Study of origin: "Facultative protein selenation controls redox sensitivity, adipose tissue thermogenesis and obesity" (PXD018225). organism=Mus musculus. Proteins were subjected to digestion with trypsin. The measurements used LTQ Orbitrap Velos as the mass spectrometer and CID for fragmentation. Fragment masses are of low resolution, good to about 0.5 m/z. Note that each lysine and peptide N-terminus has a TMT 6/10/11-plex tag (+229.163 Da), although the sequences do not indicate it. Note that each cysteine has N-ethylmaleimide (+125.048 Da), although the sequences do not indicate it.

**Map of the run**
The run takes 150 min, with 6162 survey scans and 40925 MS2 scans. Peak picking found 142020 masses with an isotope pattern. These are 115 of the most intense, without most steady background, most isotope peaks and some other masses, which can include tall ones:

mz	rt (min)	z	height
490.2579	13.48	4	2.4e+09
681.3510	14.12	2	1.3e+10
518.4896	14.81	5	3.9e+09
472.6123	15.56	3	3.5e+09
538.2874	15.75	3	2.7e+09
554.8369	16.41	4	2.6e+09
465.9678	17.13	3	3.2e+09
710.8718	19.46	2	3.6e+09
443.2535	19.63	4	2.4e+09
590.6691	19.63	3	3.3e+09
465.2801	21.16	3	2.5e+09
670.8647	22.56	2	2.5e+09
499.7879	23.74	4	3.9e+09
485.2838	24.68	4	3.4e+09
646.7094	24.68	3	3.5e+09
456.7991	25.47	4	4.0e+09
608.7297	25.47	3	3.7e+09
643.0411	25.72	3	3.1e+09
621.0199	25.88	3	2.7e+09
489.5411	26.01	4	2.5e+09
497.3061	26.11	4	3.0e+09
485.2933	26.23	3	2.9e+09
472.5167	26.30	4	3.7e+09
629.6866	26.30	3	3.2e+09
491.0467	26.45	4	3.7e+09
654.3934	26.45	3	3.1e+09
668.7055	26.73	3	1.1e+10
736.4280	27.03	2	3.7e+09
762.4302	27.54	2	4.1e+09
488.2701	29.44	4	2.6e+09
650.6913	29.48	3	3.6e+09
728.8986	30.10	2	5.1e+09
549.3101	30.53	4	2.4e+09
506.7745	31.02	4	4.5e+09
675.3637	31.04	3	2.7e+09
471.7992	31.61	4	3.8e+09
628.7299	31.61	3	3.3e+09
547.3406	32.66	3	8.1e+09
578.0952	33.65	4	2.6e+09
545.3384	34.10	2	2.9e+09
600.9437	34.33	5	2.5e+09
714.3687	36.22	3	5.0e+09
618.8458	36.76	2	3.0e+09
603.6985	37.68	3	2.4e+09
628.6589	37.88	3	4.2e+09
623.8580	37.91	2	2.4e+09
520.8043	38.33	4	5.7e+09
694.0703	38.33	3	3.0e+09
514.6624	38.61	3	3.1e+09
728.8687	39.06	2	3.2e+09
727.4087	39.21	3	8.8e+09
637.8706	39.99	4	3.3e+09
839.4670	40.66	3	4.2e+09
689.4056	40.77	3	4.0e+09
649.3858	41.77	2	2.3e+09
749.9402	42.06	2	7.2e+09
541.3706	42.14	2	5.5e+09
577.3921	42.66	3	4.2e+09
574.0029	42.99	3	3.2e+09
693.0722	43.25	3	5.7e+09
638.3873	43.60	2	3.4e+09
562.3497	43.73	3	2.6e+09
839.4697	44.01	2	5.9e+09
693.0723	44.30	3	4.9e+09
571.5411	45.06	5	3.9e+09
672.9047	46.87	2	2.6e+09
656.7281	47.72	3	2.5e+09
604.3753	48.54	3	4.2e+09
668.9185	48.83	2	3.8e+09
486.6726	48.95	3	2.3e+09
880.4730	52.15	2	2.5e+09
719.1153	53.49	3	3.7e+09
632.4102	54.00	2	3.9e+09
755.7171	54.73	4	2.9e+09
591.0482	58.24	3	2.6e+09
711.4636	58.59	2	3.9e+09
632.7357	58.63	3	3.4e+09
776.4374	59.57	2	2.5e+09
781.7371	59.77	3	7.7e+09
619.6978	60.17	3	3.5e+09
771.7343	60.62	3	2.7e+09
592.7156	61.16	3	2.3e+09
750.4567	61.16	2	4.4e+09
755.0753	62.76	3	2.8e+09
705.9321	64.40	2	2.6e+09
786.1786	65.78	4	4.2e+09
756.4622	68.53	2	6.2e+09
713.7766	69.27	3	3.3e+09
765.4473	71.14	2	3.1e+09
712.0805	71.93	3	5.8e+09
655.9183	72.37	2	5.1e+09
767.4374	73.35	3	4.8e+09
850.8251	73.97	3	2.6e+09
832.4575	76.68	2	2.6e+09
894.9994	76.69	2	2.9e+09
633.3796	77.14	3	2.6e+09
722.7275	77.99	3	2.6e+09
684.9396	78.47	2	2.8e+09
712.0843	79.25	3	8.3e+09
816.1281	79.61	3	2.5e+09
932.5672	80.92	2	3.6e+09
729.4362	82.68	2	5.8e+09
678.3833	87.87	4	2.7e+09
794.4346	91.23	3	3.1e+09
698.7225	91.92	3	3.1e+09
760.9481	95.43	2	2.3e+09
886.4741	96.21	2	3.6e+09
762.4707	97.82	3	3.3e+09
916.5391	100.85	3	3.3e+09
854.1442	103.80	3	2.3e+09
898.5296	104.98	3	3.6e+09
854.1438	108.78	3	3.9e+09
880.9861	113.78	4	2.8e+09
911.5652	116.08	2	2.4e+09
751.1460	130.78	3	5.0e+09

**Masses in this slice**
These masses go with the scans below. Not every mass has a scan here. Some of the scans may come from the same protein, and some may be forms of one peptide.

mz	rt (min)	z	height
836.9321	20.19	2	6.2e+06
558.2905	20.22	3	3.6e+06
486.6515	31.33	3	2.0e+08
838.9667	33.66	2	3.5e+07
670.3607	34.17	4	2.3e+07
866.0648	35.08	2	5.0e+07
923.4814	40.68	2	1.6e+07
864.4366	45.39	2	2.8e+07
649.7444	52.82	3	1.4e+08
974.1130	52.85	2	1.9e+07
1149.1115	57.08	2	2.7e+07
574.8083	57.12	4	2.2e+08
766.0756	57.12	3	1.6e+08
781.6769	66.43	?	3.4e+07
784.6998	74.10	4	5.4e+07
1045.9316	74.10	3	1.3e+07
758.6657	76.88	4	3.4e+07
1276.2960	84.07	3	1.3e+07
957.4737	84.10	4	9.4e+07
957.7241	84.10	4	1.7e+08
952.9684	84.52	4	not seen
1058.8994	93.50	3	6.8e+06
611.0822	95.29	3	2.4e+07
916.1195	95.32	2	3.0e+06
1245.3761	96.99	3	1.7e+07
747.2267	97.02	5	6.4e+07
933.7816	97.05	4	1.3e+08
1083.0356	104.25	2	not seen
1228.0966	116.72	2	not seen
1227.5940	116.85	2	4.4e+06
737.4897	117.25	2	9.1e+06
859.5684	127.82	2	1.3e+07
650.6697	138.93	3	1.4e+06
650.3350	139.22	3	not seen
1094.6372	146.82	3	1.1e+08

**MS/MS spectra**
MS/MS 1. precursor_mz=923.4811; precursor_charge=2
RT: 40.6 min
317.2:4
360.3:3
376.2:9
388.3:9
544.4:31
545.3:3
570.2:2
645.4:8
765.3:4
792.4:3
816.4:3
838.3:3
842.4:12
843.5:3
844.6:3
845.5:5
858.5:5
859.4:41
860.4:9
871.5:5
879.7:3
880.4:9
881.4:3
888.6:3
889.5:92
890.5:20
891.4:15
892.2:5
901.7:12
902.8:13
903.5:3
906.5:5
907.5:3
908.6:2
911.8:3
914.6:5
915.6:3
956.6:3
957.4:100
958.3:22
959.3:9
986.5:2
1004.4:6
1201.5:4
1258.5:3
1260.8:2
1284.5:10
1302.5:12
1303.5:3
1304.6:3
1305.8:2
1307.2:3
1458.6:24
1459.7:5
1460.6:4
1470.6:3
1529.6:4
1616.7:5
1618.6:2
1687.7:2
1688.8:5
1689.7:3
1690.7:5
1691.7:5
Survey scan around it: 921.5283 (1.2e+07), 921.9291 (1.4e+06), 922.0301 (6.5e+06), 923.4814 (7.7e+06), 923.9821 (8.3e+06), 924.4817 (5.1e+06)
Best match: SAPCEDPFTPAK [99%]
Labelled peaks:
| m/z | ion |
|---|---|
| 317.2 | b1 |
| 360.3 | a2 |
| 376.2 | y1 |
| 388.3 | b2 |
| 544.4 | y3 |
| 545.3 | y3 iso1 |
| 645.4 | y4 |
| 765.3 | y11²⁺ |
| 792.4 | y5 |
| 842.4 | b5 |
| 843.5 | b5 iso1 |
| 871.5 | y6-H2O |
| 889.5 | y6 |
| 890.5 | y6 iso1 |
| 914.6 | precursor-H2O²⁺ |
| 957.4 | b6 |
| 958.3 | b6 iso1 |
| 986.5 | y7-H2O |
| 1004.4 | y7 |
| 1201.5 | b8 |
| 1284.5 | b9-H2O |
| 1302.5 | b9 |
| 1303.5 | b9 iso1 |
| 1458.6 | y10 |
| 1459.7 | y10 iso1 |
| 1470.6 | b11 |
| 1529.6 | y11 |

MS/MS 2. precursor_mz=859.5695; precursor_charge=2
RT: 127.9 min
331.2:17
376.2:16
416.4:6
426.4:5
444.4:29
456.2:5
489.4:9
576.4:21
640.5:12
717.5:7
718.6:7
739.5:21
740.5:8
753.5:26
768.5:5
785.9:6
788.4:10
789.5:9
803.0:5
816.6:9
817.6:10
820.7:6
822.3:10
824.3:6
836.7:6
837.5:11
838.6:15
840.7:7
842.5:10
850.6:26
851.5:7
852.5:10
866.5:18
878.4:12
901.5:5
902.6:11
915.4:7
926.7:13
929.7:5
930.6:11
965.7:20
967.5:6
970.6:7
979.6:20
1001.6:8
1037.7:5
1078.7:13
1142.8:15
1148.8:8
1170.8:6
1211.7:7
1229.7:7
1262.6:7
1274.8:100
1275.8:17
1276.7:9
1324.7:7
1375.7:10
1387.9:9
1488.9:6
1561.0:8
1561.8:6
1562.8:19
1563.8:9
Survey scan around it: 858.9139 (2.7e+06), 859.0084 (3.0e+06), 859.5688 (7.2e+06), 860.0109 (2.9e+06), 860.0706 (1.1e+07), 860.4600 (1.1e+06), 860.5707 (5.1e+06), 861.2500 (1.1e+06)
Best match: TLPVLLLYSIK [99%]
Labelled peaks:
| m/z | ion |
|---|---|
| 331.2 | b1 |
| 376.2 | y1 |
| 416.4 | a2 |
| 426.4 | b2-H2O |
| 444.4 | b2 |
| 489.4 | y2 |
| 576.4 | y3 |
| 640.5 | b4 |
| 739.5 | y4 |
| 740.5 | y4 iso1 |
| 753.5 | b5 |
| 838.6 | a6 |
| 850.6 | precursor-H2O²⁺ |
| 852.5 | y5 |
| 866.5 | b6 |
| 965.7 | y6 |
| 979.6 | b7 |
| 1078.7 | y7 |
| 1142.8 | b8 |
| 1211.7 | b9-H2O |
| 1229.7 | b9 |
| 1274.8 | y9 |
| 1275.8 | y9 iso1 |
| 1324.7 | b10-H2O |
| 1387.9 | y10 |

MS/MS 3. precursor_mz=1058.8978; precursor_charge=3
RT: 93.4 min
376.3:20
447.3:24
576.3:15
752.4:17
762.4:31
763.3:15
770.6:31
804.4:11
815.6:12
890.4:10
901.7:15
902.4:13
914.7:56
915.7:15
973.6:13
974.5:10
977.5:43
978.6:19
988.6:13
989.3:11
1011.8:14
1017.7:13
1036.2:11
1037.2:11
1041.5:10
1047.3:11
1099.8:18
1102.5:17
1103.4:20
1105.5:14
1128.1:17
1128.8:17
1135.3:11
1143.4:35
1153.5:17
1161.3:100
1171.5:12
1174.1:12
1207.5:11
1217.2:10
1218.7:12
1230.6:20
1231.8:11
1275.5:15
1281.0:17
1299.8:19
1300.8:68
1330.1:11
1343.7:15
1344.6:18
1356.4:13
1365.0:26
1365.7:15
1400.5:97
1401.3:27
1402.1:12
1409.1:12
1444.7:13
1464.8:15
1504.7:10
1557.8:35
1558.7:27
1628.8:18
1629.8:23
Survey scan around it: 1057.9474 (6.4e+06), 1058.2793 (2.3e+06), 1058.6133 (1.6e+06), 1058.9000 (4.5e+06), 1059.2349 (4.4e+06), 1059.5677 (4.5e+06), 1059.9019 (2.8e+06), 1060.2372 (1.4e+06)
Best match: VSTDQAAAEQLTLAQAELQSQWEAK [99%]
Labelled peaks:
| m/z | ion |
|---|---|
| 376.3 | y1 |
| 447.3 | y2 |
| 576.3 | y3 |
| 762.4 | y4 |
| 763.3 | y4 iso1 |
| 770.6 | b13-H2O²⁺ |
| 890.4 | y5 |
| 914.7 | b16²⁺ |
| 977.5 | y6 |
| 978.6 | y6 iso1 |
| 1099.8 | b19²⁺ |
| 1102.5 | b9 |
| 1105.5 | y7 |
| 1128.1 | y18-H2O²⁺ |
| 1143.4 | b20²⁺ |
| 1218.7 | y8 |
| 1230.6 | b10 |
| 1330.1 | y22²⁺ |
| 1343.7 | b11 |
| 1400.5 | b24²⁺ |
| 1444.7 | b12 |
| 1557.8 | b13 |
| 1558.7 | b13 iso1 |
| 1628.8 | b14 |

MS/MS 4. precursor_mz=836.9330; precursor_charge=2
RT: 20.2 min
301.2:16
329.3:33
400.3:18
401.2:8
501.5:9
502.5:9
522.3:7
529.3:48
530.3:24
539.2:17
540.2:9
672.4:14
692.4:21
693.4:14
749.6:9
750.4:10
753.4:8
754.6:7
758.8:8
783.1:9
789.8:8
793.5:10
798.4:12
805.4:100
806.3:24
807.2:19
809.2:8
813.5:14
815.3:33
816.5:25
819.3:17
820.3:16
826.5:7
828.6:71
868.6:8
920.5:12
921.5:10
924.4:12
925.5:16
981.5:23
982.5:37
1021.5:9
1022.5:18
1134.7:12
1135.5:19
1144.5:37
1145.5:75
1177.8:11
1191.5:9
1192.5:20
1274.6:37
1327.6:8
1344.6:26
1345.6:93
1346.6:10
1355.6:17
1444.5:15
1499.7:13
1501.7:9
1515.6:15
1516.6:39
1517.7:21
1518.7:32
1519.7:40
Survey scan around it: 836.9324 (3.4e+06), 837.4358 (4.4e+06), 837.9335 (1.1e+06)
Best match: VAEYGGNTLGYGSR [99%]
Labelled peaks:
| m/z | ion |
|---|---|
| 301.2 | a1 |
| 329.3 | b1 |
| 400.3 | b2 |
| 522.3 | y5-NH3 |
| 529.3 | b3 |
| 539.2 | y5 |
| 692.4 | b4 |
| 753.4 | y7 |
| 920.5 | b7 |
| 924.4 | y9 |
| 981.5 | y10 |
| 1021.5 | b8 |
| 1134.7 | b9 |
| 1144.5 | y11 |
| 1191.5 | b10 |
| 1327.6 | y13-NH3 |
| 1344.6 | y13 |

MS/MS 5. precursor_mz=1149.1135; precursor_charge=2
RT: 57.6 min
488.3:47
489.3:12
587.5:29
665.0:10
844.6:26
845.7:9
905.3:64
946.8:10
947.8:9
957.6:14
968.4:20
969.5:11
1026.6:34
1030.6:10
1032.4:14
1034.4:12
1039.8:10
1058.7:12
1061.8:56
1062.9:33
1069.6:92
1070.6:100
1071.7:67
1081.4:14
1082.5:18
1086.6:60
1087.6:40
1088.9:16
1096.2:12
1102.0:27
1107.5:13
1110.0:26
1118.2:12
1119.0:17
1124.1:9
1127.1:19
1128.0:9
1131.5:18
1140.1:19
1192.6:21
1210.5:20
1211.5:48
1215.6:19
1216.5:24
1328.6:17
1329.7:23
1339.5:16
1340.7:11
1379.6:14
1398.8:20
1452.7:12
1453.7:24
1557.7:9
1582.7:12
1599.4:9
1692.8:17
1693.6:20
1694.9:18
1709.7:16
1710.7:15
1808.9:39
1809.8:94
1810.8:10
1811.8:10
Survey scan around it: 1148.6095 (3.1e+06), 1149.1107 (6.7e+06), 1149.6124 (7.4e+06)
Best match: KQELEEICHDLEAR isolated at M+1 [99%]
Labelled peaks:
| m/z | ion |
|---|---|
| 488.3 | y4 |
| 489.3 | y4 iso1 |
| 587.5 | b1 |
| 665.0 | b7²⁺ |
| 844.6 | b3 |
| 845.7 | b3 iso1 |
| 905.3 | b10²⁺ |
| 957.6 | b4 |
| 968.4 | y7 |
| 969.5 | y7 iso1 |
| 1058.7 | a5 |
| 1061.8 | b13²⁺ |
| 1069.6 | b5-NH3 |
| 1081.4 | y8 |
| 1086.6 | b5 |
| 1087.6 | b5 iso1 |
| 1210.5 | y9 |
| 1215.6 | b6 |
| 1328.6 | b7 |
| 1339.5 | y10 |
| 1452.7 | y11 |
| 1692.8 | y13-NH3 |
| 1693.6 | y13-NH3 iso1 |
| 1709.7 | y13 |
| 1710.7 | y13 iso1 |
| 1808.9 | b10 |

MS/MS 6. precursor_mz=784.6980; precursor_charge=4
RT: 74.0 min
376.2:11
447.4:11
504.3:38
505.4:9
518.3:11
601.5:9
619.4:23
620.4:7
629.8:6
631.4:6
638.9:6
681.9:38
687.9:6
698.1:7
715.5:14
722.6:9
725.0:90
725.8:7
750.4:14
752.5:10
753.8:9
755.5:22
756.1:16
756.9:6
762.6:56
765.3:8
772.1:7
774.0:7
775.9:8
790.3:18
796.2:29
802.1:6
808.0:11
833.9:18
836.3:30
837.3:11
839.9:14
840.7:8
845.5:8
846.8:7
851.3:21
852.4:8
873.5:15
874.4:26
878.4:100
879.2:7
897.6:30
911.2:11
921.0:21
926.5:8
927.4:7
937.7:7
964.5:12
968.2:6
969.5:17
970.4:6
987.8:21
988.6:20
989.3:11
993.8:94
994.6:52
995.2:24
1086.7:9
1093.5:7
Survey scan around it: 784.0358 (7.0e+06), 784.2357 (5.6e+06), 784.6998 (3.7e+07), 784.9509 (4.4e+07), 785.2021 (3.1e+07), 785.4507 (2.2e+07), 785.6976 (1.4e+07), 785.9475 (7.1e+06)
Best match: ELNEEKLEKLEEITMDGAK [99%]
Labelled peaks:
| m/z | ion |
|---|---|
| 376.2 | y1 |
| 447.4 | y2 |
| 504.3 | y3 |
| 505.4 | y3 iso1 |
| 619.4 | y4 |
| 620.4 | y4 iso1 |
| 681.9 | b11³⁺ |
| 715.5 | b4 |
| 722.6 | b8²⁺ |
| 725.0 | b12³⁺ |
| 750.4 | y5 |
| 762.6 | b13³⁺ |
| 808.0 | y15³⁺ |
| 846.8 | y11²⁺ |
| 851.3 | y6 |
| 852.4 | y6 iso1 |
| 878.4 | b16³⁺ |
| 897.6 | b17³⁺ |
| 964.5 | y7 |
| 968.2 | y13²⁺ |
| 1086.7 | b12²⁺ |
| 1093.5 | y8 |

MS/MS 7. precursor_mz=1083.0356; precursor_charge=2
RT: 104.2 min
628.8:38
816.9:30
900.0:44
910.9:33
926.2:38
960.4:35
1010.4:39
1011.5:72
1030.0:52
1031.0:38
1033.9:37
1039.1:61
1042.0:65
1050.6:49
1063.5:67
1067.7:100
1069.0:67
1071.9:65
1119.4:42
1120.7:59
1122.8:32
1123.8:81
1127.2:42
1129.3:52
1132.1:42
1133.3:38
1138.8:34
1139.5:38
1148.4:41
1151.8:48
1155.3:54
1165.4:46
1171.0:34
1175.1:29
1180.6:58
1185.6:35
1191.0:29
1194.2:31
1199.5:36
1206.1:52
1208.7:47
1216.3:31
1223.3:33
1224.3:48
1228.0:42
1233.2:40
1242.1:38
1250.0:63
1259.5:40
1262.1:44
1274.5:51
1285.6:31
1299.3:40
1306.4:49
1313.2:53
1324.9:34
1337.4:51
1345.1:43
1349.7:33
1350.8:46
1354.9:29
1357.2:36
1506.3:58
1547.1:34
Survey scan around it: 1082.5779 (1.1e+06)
Best match: none found

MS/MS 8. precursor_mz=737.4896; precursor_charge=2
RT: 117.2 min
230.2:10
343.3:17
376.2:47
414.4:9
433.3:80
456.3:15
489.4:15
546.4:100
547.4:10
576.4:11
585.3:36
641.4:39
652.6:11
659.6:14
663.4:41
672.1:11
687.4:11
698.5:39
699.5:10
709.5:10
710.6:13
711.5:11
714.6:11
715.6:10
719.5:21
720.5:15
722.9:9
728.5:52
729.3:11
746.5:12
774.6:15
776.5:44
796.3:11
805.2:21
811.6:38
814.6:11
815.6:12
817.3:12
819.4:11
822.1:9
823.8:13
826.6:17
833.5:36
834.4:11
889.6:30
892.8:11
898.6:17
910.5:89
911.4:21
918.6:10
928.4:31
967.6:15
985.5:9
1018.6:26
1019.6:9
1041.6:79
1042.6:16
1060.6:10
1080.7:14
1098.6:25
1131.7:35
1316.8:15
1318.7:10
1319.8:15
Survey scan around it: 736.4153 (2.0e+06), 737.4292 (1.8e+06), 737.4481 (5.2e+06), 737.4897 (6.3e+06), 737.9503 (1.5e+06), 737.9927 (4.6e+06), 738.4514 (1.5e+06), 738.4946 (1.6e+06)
Best match: ILEIISSLK [99%]
Labelled peaks:
| m/z | ion |
|---|---|
| 343.3 | b1 |
| 376.2 | y1 |
| 456.3 | b2 |
| 489.4 | y2 |
| 576.4 | y3 |
| 585.3 | b3 |
| 663.4 | y4 |
| 698.5 | b4 |
| 699.5 | b4 iso1 |
| 728.5 | precursor-H2O²⁺ |
| 776.5 | y5 |
| 811.6 | b5 |
| 889.6 | y6 |
| 898.6 | b6 |
| 967.6 | b7-H2O |
| 985.5 | b7 |
| 1018.6 | y7 |
| 1019.6 | y7 iso1 |
| 1080.7 | b8-H2O |
| 1098.6 | b8 |
| 1131.7 | y8 |

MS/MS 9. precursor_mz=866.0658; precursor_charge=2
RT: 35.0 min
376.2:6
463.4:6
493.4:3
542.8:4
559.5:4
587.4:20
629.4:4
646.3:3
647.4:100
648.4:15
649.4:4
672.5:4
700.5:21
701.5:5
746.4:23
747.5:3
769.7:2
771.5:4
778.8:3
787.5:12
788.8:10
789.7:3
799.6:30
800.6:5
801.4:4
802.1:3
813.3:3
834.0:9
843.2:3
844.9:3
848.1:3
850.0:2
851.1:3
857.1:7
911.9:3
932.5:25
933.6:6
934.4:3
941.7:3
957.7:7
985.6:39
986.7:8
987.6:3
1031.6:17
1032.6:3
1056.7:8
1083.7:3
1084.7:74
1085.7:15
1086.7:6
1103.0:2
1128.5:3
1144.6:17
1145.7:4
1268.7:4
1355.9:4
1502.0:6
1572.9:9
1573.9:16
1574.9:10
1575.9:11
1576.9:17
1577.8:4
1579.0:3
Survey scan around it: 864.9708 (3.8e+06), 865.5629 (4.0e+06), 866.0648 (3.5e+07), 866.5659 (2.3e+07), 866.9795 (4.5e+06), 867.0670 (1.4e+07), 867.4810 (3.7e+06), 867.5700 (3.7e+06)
Best match: KLVWVPSSK [99%]
Labelled peaks:
| m/z | ion |
|---|---|
| 376.2 | y1 |
| 463.4 | y2 |
| 559.5 | a1 |
| 587.4 | b1 |
| 629.4 | y4-H2O |
| 647.4 | y4 |
| 648.4 | y4 iso1 |
| 672.5 | a2 |
| 700.5 | b2 |
| 701.5 | b2 iso1 |
| 746.4 | y5 |
| 747.5 | y5 iso1 |
| 771.5 | a3 |
| 799.6 | b3 |
| 800.6 | b3 iso1 |
| 857.1 | precursor-H2O²⁺ |
| 932.5 | y6 |
| 933.6 | y6 iso1 |
| 957.7 | a4 |
| 985.6 | b4 |
| 986.7 | b4 iso1 |
| 1031.6 | y7 |
| 1032.6 | y7 iso1 |
| 1056.7 | a5 |
| 1084.7 | b5 |
| 1085.7 | b5 iso1 |
| 1144.6 | y8 |
| 1145.7 | y8 iso1 |
| 1268.7 | b7 |
| 1355.9 | b8 |

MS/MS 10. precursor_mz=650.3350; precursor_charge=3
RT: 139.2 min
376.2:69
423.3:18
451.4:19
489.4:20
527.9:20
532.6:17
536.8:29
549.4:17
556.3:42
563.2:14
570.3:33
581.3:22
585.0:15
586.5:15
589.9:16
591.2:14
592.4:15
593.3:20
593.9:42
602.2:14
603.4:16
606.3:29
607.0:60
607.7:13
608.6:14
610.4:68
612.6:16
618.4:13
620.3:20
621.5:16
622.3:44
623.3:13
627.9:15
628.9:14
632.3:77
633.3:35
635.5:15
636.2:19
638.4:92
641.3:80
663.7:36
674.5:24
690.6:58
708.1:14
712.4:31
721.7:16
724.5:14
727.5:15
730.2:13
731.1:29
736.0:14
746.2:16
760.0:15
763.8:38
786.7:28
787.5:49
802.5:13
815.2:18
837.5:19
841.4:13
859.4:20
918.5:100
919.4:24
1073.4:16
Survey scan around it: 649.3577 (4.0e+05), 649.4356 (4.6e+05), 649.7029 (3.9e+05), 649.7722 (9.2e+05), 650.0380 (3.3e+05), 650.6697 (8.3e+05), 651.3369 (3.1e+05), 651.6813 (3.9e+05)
Best match: TVPFCSTFAAFFTR [90%]
Labelled peaks:
| m/z | ion |
|---|---|
| 423.3 | y3 |
| 570.3 | y4 |
| 610.4 | b8-H2O²⁺ |
| 638.4 | y10²⁺ |
| 641.3 | y5 |
| 674.5 | b4 |
| 690.6 | b10²⁺ |
| 712.4 | y6 |
| 763.8 | b11²⁺ |
| 837.5 | b12²⁺ |
| 859.4 | y7 |

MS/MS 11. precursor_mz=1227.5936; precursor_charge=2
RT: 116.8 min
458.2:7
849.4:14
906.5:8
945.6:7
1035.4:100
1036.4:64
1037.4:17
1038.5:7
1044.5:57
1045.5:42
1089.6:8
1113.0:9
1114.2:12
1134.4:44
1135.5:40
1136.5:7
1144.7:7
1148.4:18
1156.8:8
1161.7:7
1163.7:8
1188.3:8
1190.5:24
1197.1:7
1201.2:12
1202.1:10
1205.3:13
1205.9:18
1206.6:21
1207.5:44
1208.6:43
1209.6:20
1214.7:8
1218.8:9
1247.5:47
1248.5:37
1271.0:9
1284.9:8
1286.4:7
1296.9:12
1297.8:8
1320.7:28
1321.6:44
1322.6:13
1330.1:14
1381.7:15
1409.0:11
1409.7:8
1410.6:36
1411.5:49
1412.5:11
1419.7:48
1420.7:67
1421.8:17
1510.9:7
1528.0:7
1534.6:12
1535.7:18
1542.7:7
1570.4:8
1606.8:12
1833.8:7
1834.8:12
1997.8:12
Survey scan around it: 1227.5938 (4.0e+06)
Best match: CYCADVIYPMAVVATAER [90%]
Labelled peaks:
| m/z | ion |
|---|---|
| 849.4 | b3 |
| 1035.4 | b5 |
| 1036.4 | b5 iso1 |
| 1044.5 | y10 |
| 1045.5 | y10 iso1 |
| 1134.4 | b6 |
| 1135.5 | b6 iso1 |
| 1190.5 | y11-NH3 |
| 1207.5 | y11 |
| 1218.8 | precursor-H2O²⁺ |
| 1247.5 | b7 |
| 1248.5 | b7 iso1 |
| 1320.7 | y12 |
| 1410.6 | b8 |
| 1419.7 | y13 |
| 1534.6 | y14 |
| 1833.8 | y16 |

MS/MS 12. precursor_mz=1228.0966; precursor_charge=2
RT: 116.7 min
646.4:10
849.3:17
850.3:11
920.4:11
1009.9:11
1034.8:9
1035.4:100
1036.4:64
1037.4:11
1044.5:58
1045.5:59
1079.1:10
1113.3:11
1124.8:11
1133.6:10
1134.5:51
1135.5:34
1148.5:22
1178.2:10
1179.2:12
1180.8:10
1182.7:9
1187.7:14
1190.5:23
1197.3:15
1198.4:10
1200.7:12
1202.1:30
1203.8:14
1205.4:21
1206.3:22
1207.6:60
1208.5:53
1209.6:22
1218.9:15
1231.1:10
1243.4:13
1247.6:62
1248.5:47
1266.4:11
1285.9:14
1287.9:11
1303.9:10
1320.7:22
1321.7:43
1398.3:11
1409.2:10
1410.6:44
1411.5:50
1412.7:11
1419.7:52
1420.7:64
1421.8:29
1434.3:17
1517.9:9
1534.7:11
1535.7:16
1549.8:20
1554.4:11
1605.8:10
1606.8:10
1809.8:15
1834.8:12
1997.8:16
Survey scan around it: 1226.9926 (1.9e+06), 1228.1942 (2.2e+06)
Best match: CYCADVIYPMAVVATAER isolated at M+1 [90%]
Labelled peaks:
| m/z | ion |
|---|---|
| 646.4 | y6 |
| 849.3 | b3 |
| 850.3 | b3 iso1 |
| 920.4 | b4 |
| 1035.4 | b5 |
| 1036.4 | b5 iso1 |
| 1044.5 | y10 |
| 1134.5 | b6 |
| 1135.5 | b6 iso1 |
| 1190.5 | y11-NH3 |
| 1207.6 | y11 |
| 1208.5 | y11 iso1 |
| 1218.9 | precursor-H2O²⁺ |
| 1247.6 | b7 |
| 1248.5 | b7 iso1 |
| 1320.7 | y12 |
| 1410.6 | b8 |
| 1419.7 | y13 |
| 1534.7 | y14 |
| 1605.8 | y15 |
| 1606.8 | y15 iso1 |

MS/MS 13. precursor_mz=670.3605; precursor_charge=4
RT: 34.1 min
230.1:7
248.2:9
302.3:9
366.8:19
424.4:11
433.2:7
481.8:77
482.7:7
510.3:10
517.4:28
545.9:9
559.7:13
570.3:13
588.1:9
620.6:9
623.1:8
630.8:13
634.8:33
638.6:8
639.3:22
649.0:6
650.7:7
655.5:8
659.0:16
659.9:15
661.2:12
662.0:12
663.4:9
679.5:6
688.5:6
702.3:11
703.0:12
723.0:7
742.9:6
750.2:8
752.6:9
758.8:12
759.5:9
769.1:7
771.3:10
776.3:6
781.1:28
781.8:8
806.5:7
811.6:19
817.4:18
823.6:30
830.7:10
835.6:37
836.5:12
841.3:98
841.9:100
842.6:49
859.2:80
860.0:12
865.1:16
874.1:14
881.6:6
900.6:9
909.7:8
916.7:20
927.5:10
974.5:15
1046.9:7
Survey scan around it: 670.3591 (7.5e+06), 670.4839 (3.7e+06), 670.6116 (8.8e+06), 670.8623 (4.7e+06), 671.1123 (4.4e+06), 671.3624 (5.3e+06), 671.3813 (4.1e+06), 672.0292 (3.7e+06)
Best match: KMEDGVGCLETAEEAKR [99%]
Labelled peaks:
| m/z | ion |
|---|---|
| 302.3 | y3²⁺ |
| 366.8 | y4²⁺ |
| 424.4 | b3²⁺ |
| 481.8 | b4²⁺ |
| 510.3 | b5²⁺ |
| 517.4 | y7²⁺ |
| 559.7 | b6²⁺ |
| 638.6 | y9²⁺ |
| 702.3 | b8²⁺ |
| 752.6 | y10²⁺ |
| 758.8 | b9²⁺ |
| 781.1 | y11²⁺ |
| 823.6 | b10²⁺ |
| 830.7 | y12²⁺ |
| 835.6 | b16³⁺ |
| 859.2 | y13²⁺ |
| 865.1 | b11-H2O²⁺ |
| 874.1 | b11²⁺ |
| 900.6 | b12-H2O²⁺ |
| 909.7 | b12²⁺ |
| 916.7 | y14²⁺ |
| 1046.9 | y16²⁺ |

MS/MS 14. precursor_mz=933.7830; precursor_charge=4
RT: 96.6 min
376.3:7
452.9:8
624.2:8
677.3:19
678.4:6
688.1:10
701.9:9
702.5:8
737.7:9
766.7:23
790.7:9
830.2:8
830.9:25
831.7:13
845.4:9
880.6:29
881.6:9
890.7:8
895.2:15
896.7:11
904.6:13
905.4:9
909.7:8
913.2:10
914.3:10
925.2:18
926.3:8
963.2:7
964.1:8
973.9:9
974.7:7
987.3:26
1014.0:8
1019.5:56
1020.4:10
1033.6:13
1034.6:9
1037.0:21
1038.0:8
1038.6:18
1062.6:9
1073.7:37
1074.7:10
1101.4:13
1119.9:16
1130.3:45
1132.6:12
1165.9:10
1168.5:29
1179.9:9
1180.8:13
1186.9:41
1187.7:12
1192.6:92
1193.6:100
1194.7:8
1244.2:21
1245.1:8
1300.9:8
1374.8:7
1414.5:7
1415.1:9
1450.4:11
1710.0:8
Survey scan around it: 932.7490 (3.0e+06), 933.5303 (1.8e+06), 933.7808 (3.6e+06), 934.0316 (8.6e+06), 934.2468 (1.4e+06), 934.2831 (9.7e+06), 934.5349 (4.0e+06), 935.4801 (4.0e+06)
Best match: NGFEPASLKEEVGEEAIVELVENGKK [99%]
Labelled peaks:
| m/z | ion |
|---|---|
| 376.3 | y1 |
| 452.9 | y4²⁺ |
| 677.3 | b4 |
| 678.4 | b4 iso1 |
| 688.1 | y8²⁺ |
| 701.9 | b9²⁺ |
| 737.7 | y9²⁺ |
| 766.7 | b10²⁺ |
| 790.7 | y3 |
| 830.9 | b11²⁺ |
| 845.4 | b6 |
| 880.6 | b12²⁺ |
| 896.7 | y18³⁺ |
| 904.6 | y4 |
| 905.4 | y4 iso1 |
| 963.2 | y20³⁺ |
| 973.9 | b14²⁺ |
| 987.3 | y14²⁺ or y21³⁺ |
| 1019.5 | y22³⁺ |
| 1033.6 | y5 |
| 1034.6 | y5 iso1 |
| 1037.0 | y15²⁺ |
| 1062.6 | y23³⁺ |
| 1073.7 | b16²⁺ |
| 1101.4 | y16²⁺ |
| 1119.9 | b25³⁺ |
| 1130.3 | b17²⁺ |
| 1132.6 | y6 |
| 1165.9 | y17²⁺ |
| 1179.9 | b18²⁺ |
| 1244.2 | b19²⁺ |
| 1300.9 | b20²⁺ |
| 1374.8 | y8 |
| 1415.1 | b22²⁺ |

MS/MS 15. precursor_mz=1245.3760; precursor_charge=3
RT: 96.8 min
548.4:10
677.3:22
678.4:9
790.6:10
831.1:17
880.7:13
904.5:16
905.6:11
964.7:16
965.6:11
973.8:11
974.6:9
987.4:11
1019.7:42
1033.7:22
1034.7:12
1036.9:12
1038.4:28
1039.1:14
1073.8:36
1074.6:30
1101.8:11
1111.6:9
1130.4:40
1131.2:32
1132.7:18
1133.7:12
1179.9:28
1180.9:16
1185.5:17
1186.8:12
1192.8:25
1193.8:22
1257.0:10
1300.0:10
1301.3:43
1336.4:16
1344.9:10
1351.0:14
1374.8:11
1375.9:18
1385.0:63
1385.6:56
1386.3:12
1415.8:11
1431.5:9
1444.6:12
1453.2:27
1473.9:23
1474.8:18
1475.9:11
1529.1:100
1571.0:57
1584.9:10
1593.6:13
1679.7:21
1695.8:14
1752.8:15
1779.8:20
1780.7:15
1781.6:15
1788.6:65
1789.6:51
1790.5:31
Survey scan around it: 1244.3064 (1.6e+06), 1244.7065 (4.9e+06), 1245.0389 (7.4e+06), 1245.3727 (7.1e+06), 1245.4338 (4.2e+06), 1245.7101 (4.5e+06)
Best match: NGFEPASLKEEVGEEAIVELVEN(+0.98)GKK isolated at M+1 [75%]; NGFEPASLKEEVGEEAIVELVENGKK isolated at M+2 [15%]
The extra dalton could be deamidation or an isotope peak.
Labelled peaks, taking the likeliest candidate:
| m/z | ion |
|---|---|
| 548.4 | b3 |
| 677.3 | b4 |
| 678.4 | b4 iso1 |
| 790.6 | y3 |
| 831.1 | b11²⁺ |
| 880.7 | b12²⁺ |
| 964.7 | b14-H2O²⁺ |
| 973.8 | b14²⁺ |
| 987.4 | y21³⁺ or y14²⁺ |
| 1019.7 | y22³⁺ |
| 1038.4 | b15²⁺ |
| 1073.8 | b16²⁺ |
| 1101.8 | y16²⁺ |
| 1130.4 | b17²⁺ |
| 1179.9 | b18²⁺ |
| 1344.9 | y18²⁺ |
| 1374.8 | a9 |
| 1375.9 | y8 |
| 1529.1 | y22²⁺ |
| 1593.6 | y23²⁺ |
| 1679.7 | b25²⁺ |
| 1695.8 | y25²⁺ |

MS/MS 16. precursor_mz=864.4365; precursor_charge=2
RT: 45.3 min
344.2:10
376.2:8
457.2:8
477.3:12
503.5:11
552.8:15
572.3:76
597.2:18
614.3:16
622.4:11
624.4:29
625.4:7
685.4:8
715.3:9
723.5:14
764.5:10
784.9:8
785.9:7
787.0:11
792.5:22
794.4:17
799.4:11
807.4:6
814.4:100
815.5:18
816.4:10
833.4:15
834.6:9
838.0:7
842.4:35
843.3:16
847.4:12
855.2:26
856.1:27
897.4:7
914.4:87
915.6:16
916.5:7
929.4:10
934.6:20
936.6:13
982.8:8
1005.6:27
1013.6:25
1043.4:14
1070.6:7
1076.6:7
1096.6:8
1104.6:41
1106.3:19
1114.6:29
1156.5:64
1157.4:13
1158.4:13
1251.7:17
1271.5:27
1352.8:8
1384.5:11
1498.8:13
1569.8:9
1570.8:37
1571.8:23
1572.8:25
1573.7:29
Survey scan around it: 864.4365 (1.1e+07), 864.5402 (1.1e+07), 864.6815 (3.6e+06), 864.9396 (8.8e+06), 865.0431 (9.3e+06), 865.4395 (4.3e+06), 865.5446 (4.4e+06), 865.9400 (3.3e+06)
Best match: NIDINDVTPNCR [99%]
Labelled peaks:
| m/z | ion |
|---|---|
| 344.2 | b1 |
| 457.2 | b2 |
| 572.3 | b3 |
| 597.2 | y4-NH3 |
| 614.3 | y4 |
| 685.4 | b4 |
| 715.3 | y5 |
| 799.4 | b5 |
| 814.4 | y6 |
| 815.5 | y6 iso1 |
| 855.2 | precursor-H2O²⁺ |
| 897.4 | b6-NH3 |
| 914.4 | b6 |
| 915.6 | b6 iso1 |
| 929.4 | y7 |
| 1013.6 | b7 |
| 1043.4 | y8 |
| 1096.6 | b8-H2O |
| 1114.6 | b8 |
| 1156.5 | y9 |
| 1157.4 | y9 iso1 |
| 1271.5 | y10 |
| 1384.5 | y11 |

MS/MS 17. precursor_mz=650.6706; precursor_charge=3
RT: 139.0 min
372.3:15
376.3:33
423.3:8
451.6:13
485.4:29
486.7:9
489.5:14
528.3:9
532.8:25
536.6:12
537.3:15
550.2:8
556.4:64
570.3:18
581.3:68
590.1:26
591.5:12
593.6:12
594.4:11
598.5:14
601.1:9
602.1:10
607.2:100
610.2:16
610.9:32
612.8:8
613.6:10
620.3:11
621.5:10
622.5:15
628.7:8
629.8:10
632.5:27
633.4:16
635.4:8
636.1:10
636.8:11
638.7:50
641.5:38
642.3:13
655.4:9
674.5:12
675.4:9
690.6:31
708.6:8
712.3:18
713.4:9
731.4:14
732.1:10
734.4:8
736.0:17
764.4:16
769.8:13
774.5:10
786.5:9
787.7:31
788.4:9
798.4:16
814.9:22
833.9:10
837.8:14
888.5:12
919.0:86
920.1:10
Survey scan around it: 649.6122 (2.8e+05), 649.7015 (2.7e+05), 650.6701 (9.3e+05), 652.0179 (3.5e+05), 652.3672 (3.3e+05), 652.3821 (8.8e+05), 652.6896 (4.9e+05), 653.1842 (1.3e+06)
Best match: TVPFCSTFAAFFTR isolated at M+1 [60%]
Labelled peaks:
| m/z | ion |
|---|---|
| 423.3 | y3 |
| 570.3 | y4 |
| 638.7 | y10²⁺ |
| 641.5 | y5 |
| 642.3 | y5 iso1 |
| 674.5 | b4 |
| 690.6 | b10²⁺ |
| 712.3 | y6 |
| 713.4 | y6 iso1 |

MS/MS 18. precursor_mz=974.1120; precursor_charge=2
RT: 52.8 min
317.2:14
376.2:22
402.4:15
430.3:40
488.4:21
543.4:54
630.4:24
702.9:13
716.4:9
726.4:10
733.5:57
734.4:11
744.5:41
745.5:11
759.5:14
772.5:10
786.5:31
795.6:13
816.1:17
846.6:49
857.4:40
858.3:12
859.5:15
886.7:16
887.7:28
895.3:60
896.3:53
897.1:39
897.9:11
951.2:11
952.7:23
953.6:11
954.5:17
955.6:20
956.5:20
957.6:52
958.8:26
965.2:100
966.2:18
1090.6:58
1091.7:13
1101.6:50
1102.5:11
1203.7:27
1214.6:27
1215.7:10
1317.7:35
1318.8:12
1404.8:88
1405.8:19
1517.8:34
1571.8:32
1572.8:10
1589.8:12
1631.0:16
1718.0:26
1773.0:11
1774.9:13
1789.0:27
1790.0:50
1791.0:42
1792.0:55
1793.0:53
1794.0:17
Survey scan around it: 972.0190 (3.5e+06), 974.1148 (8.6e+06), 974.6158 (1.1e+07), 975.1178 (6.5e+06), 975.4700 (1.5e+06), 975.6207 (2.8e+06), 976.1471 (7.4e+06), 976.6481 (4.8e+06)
Best match: SLLSNLDEIKK [99%]
Labelled peaks:
| m/z | ion |
|---|---|
| 317.2 | b1 |
| 376.2 | y1 |
| 402.4 | a2 |
| 430.3 | b2 |
| 543.4 | b3 |
| 630.4 | b4 |
| 702.9 | y8²⁺ |
| 716.4 | a5 or y2-NH3 |
| 726.4 | b5-H2O |
| 733.5 | y2 |
| 734.4 | y2 iso1 |
| 744.5 | b5 |
| 745.5 | b5 iso1 |
| 759.5 | y9²⁺ |
| 786.5 | b10²⁺ |
| 816.1 | y10²⁺ |
| 846.6 | y3 |
| 857.4 | b6 |
| 858.3 | b6 iso1 |
| 954.5 | b7-H2O |
| 955.6 | b7-NH3 |
| 957.6 | y4-H2O |
| 965.2 | precursor-H2O²⁺ |
| 1090.6 | y5 |
| 1091.7 | y5 iso1 |
| 1101.6 | b8 |
| 1102.5 | b8 iso1 |
| 1203.7 | y6 |
| 1214.6 | b9 |
| 1215.7 | b9 iso1 |
| 1317.7 | y7 |
| 1318.8 | y7 iso1 |
| 1404.8 | y8 |
| 1405.8 | y8 iso1 |
| 1517.8 | y9 |
| 1571.8 | b10 |
| 1572.8 | b10 iso1 |
| 1631.0 | y10 |

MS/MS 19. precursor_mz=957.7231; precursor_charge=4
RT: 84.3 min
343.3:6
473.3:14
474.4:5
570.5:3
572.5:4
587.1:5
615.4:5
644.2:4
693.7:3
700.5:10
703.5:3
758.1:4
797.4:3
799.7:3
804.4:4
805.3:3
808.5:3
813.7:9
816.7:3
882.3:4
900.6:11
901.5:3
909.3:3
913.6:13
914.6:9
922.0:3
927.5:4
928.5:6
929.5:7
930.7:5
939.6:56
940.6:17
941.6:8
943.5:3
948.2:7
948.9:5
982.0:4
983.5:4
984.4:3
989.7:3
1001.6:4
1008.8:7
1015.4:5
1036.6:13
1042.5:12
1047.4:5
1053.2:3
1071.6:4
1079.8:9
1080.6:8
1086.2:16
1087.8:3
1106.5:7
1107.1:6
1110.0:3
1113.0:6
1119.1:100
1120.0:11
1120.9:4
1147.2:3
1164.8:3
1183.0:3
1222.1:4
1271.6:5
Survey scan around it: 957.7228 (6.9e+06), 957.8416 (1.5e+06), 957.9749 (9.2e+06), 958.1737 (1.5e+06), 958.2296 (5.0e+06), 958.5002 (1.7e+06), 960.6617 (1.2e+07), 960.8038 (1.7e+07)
Best match: EWTGLHDAFVETEDFKGSDDGCTMVPK isolated at M+1 [99%]
Labelled peaks:
| m/z | ion |
|---|---|
| 473.3 | y2 |
| 474.4 | y2 iso1 |
| 572.5 | y3 |
| 804.4 | y5 |
| 913.6 | b20³⁺ |
| 1071.6 | y7-H2O |
| 1086.2 | b24³⁺ |
| 1119.1 | b25³⁺ |

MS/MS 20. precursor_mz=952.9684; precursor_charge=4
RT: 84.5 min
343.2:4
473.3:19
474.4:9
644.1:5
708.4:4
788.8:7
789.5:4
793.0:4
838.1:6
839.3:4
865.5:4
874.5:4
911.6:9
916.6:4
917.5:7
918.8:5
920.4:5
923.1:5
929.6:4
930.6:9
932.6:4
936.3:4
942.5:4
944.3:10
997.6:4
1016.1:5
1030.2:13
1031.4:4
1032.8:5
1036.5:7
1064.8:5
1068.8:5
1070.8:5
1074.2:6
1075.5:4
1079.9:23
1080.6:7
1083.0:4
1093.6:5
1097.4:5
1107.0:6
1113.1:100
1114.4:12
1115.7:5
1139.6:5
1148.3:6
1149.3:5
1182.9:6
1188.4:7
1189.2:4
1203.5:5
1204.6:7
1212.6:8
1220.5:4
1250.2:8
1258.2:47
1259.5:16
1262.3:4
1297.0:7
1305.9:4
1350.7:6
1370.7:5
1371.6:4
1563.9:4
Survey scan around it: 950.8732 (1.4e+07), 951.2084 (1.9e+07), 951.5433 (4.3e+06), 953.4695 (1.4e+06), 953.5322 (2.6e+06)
Best match: EWTGLHDAFVETEDFKGSD(-18.01)DGCTMVPK [30%]; EWTGLHDAFVETEDFKGS(-18.01)DDGCTMVPK [20%]; EWTGLHDAFVETEDFKGSDDGCT(-18.01)MVPK [10%]; EWTGLHDAFVETED(-18.01)FKGSDDGCTMVPK [10%]
The doubt is over which residue is modified.
Labelled peaks, taking the likeliest candidate:
| m/z | ion |
|---|---|
| 473.3 | y2 |
| 930.6 | b14²⁺ |
| 1030.2 | y23-H2O³⁺ or b23-H2O³⁺ |
| 1079.9 | b24³⁺ |
| 1113.1 | b25³⁺ |
| 1139.6 | b8 |
| 1148.3 | y16²⁺ |
| 1204.6 | y8 |
| 1212.6 | y17²⁺ |
| 1262.3 | y18²⁺ |
| 1370.7 | y10-H2O |

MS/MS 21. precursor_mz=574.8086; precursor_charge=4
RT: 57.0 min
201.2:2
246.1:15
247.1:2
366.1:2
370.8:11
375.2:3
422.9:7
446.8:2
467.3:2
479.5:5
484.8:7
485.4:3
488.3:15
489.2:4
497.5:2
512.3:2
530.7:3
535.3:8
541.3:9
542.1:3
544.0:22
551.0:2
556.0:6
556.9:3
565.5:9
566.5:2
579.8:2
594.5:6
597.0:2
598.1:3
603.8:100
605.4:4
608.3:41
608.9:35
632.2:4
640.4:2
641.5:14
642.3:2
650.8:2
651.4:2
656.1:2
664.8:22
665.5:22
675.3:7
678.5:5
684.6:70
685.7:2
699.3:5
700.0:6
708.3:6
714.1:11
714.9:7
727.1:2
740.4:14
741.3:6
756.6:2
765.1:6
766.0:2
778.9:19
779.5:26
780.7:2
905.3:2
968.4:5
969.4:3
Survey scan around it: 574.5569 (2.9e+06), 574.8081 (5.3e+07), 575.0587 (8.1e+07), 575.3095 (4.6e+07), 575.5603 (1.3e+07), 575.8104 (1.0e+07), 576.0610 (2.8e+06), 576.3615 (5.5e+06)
Best match: KQELEEICHDLEAR [99%]
Labelled peaks:
| m/z | ion |
|---|---|
| 246.1 | y2 |
| 370.8 | y6²⁺ |
| 375.2 | y3 |
| 422.9 | b3²⁺ |
| 484.8 | y7²⁺ |
| 488.3 | y4 |
| 489.2 | y4 iso1 |
| 541.3 | y8²⁺ |
| 544.0 | b5²⁺ |
| 565.5 | b9³⁺ |
| 603.8 | b10³⁺ |
| 608.3 | b6²⁺ |
| 641.5 | b11³⁺ |
| 664.8 | b7²⁺ |
| 684.6 | b12³⁺ |
| 740.4 | y6 |
| 741.3 | y6 iso1 |
| 778.9 | b8²⁺ |
| 968.4 | y7 |
| 969.4 | y7 iso1 |

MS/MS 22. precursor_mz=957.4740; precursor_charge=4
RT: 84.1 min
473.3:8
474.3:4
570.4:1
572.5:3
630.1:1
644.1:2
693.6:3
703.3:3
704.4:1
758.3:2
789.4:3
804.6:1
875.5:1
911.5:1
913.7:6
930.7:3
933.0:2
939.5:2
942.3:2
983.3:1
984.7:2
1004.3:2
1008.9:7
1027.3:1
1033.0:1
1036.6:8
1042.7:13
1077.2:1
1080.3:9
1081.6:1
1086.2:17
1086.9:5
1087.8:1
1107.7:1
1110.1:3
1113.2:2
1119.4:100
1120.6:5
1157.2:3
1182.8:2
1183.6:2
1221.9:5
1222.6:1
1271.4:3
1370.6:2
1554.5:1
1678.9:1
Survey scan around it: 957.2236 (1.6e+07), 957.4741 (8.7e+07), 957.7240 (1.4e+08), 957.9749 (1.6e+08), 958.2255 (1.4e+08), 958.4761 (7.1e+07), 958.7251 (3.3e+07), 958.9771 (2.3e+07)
Best match: EWTGLHDAFVETEDFKGSDDGCTMVPK [99%]
Labelled peaks:
| m/z | ion |
|---|---|
| 473.3 | y2 |
| 474.3 | y2 iso1 |
| 572.5 | y3 |
| 644.1 | b9²⁺ |
| 693.6 | b10²⁺ |
| 930.7 | b14²⁺ |
| 984.7 | y13²⁺ |
| 1004.3 | b15²⁺ |
| 1086.2 | b24³⁺ |
| 1182.8 | b16²⁺ |
| 1221.9 | y17²⁺ |
| 1271.4 | y18²⁺ |

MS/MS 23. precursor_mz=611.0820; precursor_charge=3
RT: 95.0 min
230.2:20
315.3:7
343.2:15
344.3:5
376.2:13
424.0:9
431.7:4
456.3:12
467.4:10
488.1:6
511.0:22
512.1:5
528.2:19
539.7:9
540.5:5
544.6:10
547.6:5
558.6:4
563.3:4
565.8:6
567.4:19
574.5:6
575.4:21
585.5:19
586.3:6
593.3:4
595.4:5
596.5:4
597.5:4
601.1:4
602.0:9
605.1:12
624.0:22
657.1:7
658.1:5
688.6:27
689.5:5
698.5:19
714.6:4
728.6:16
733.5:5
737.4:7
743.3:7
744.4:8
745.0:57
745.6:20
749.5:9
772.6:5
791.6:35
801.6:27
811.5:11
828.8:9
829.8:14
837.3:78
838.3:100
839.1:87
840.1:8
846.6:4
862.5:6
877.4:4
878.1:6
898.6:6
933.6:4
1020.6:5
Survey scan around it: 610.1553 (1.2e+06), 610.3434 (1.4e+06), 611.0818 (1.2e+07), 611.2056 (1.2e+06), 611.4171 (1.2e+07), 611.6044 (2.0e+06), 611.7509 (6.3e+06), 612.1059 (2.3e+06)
Compared with scan 8, this peptide measures about 357.26 Da heavier. Shared peaks include scan 8's b1, b2, b3, b4, b5, b6 and y1. Shifted by that mass: scan 8's y2 to 846.6 (y3 here), y3 to 933.6 (y4 here), y4 to 1020.6 (y5 here).
Best match: ILEIISSLKK [99%]
Labelled peaks:
| m/z | ion |
|---|---|
| 315.3 | a1 |
| 343.2 | b1 |
| 376.2 | y1 |
| 424.0 | y3²⁺ |
| 456.3 | b2 |
| 467.4 | y4²⁺ |
| 511.0 | y5²⁺ |
| 567.4 | y6²⁺ or b3-H2O |
| 585.5 | b3 |
| 586.3 | b3 iso1 |
| 605.1 | precursor-H2O³⁺ |
| 624.0 | y7²⁺ |
| 688.6 | y8²⁺ |
| 698.5 | b4 |
| 728.6 | b9²⁺ |
| 733.5 | y2 |
| 745.0 | y9²⁺ |
| 811.5 | b5 |
| 846.6 | y3 |
| 898.6 | b6 |
| 933.6 | y4 |
| 1020.6 | y5 |

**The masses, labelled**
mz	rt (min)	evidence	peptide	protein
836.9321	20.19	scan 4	VAEYGGNTLGYGSR	Hectd4
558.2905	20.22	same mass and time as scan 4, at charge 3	VAEYGGNTLGYGSR	Hectd4
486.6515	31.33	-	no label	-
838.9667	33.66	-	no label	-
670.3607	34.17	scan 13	KMEDGVGCLETAEEAKR	Myh9
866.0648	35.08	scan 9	KLVWVPSSK	Myh9
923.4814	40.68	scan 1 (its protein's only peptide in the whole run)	SAPCEDPFTPAK	Nup153 (rests on one peptide)
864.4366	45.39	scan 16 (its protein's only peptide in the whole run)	NIDINDVTPNCR	Psmc5 (rests on one peptide)
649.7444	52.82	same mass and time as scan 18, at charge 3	SLLSNLDEIKK	Pdcd6ip
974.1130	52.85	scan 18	SLLSNLDEIKK	Pdcd6ip
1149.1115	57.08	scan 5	KQELEEICHDLEAR isolated at M+1	Myh9
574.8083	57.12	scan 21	KQELEEICHDLEAR	Myh9
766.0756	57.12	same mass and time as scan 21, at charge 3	KQELEEICHDLEAR	Myh9
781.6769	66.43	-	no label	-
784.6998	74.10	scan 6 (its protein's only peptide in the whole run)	ELNEEKLEKLEEITMDGAK	Nop56 (rests on one peptide)
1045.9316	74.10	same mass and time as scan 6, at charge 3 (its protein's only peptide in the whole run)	ELNEEKLEKLEEITMDGAK	Nop56 (rests on one peptide)
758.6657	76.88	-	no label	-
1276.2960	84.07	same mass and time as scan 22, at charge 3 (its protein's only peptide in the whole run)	EWTGLHDAFVETEDFKGSDDGCTMVPK	Smpd2 (rests on one peptide)
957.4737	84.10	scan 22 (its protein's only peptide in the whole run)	EWTGLHDAFVETEDFKGSDDGCTMVPK	Smpd2 (rests on one peptide)
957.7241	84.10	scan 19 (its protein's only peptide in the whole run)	EWTGLHDAFVETEDFKGSDDGCTMVPK isolated at M+1	Smpd2 (rests on one peptide)
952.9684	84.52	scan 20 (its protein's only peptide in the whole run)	EWTGLHDAFVETEDFKGSD(-18.01)DGCTMVPK (only a guess)	Smpd2, if the peptide is right (rests on one peptide)
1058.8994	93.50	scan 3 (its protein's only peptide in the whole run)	VSTDQAAAEQLTLAQAELQSQWEAK	Fkbp15 (rests on one peptide)
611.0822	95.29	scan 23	ILEIISSLKK	Hexb
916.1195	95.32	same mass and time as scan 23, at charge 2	ILEIISSLKK	Hexb
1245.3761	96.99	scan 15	NGFEPASLKEEVGEEAIVELVEN(+0.98)GKK isolated at M+1 (uncertain)	Myh9
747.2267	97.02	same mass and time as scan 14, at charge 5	NGFEPASLKEEVGEEAIVELVENGKK	Myh9
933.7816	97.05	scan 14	NGFEPASLKEEVGEEAIVELVENGKK	Myh9
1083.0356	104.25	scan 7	no label	-
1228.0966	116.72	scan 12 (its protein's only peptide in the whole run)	CYCADVIYPMAVVATAER isolated at M+1	Rae1 (rests on one peptide)
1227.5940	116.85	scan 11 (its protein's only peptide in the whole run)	CYCADVIYPMAVVATAER	Rae1 (rests on one peptide)
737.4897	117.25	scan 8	ILEIISSLK	Hexb
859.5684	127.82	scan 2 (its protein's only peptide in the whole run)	TLPVLLLYSIK	Birc6 (rests on one peptide)
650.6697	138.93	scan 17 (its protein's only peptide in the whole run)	TVPFCSTFAAFFTR isolated at M+1 (uncertain)	Tkt, if the peptide is right (rests on one peptide)
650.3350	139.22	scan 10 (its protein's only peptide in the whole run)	TVPFCSTFAAFFTR	Tkt (rests on one peptide)
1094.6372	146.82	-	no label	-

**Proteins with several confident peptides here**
- Scans 5, 9, 13, 14, 15 and 21: 4 peptides of Myosin-9 (Myh9, Q8VDD5). These scans cover residues 30-64, 910-923 and 1372-1388 of its 1960 residues.
- Scans 8 and 23: 2 peptides of Beta-hexosaminidase subunit beta (Hexb, P20060). These scans cover residues 370-379 of its 536 residues.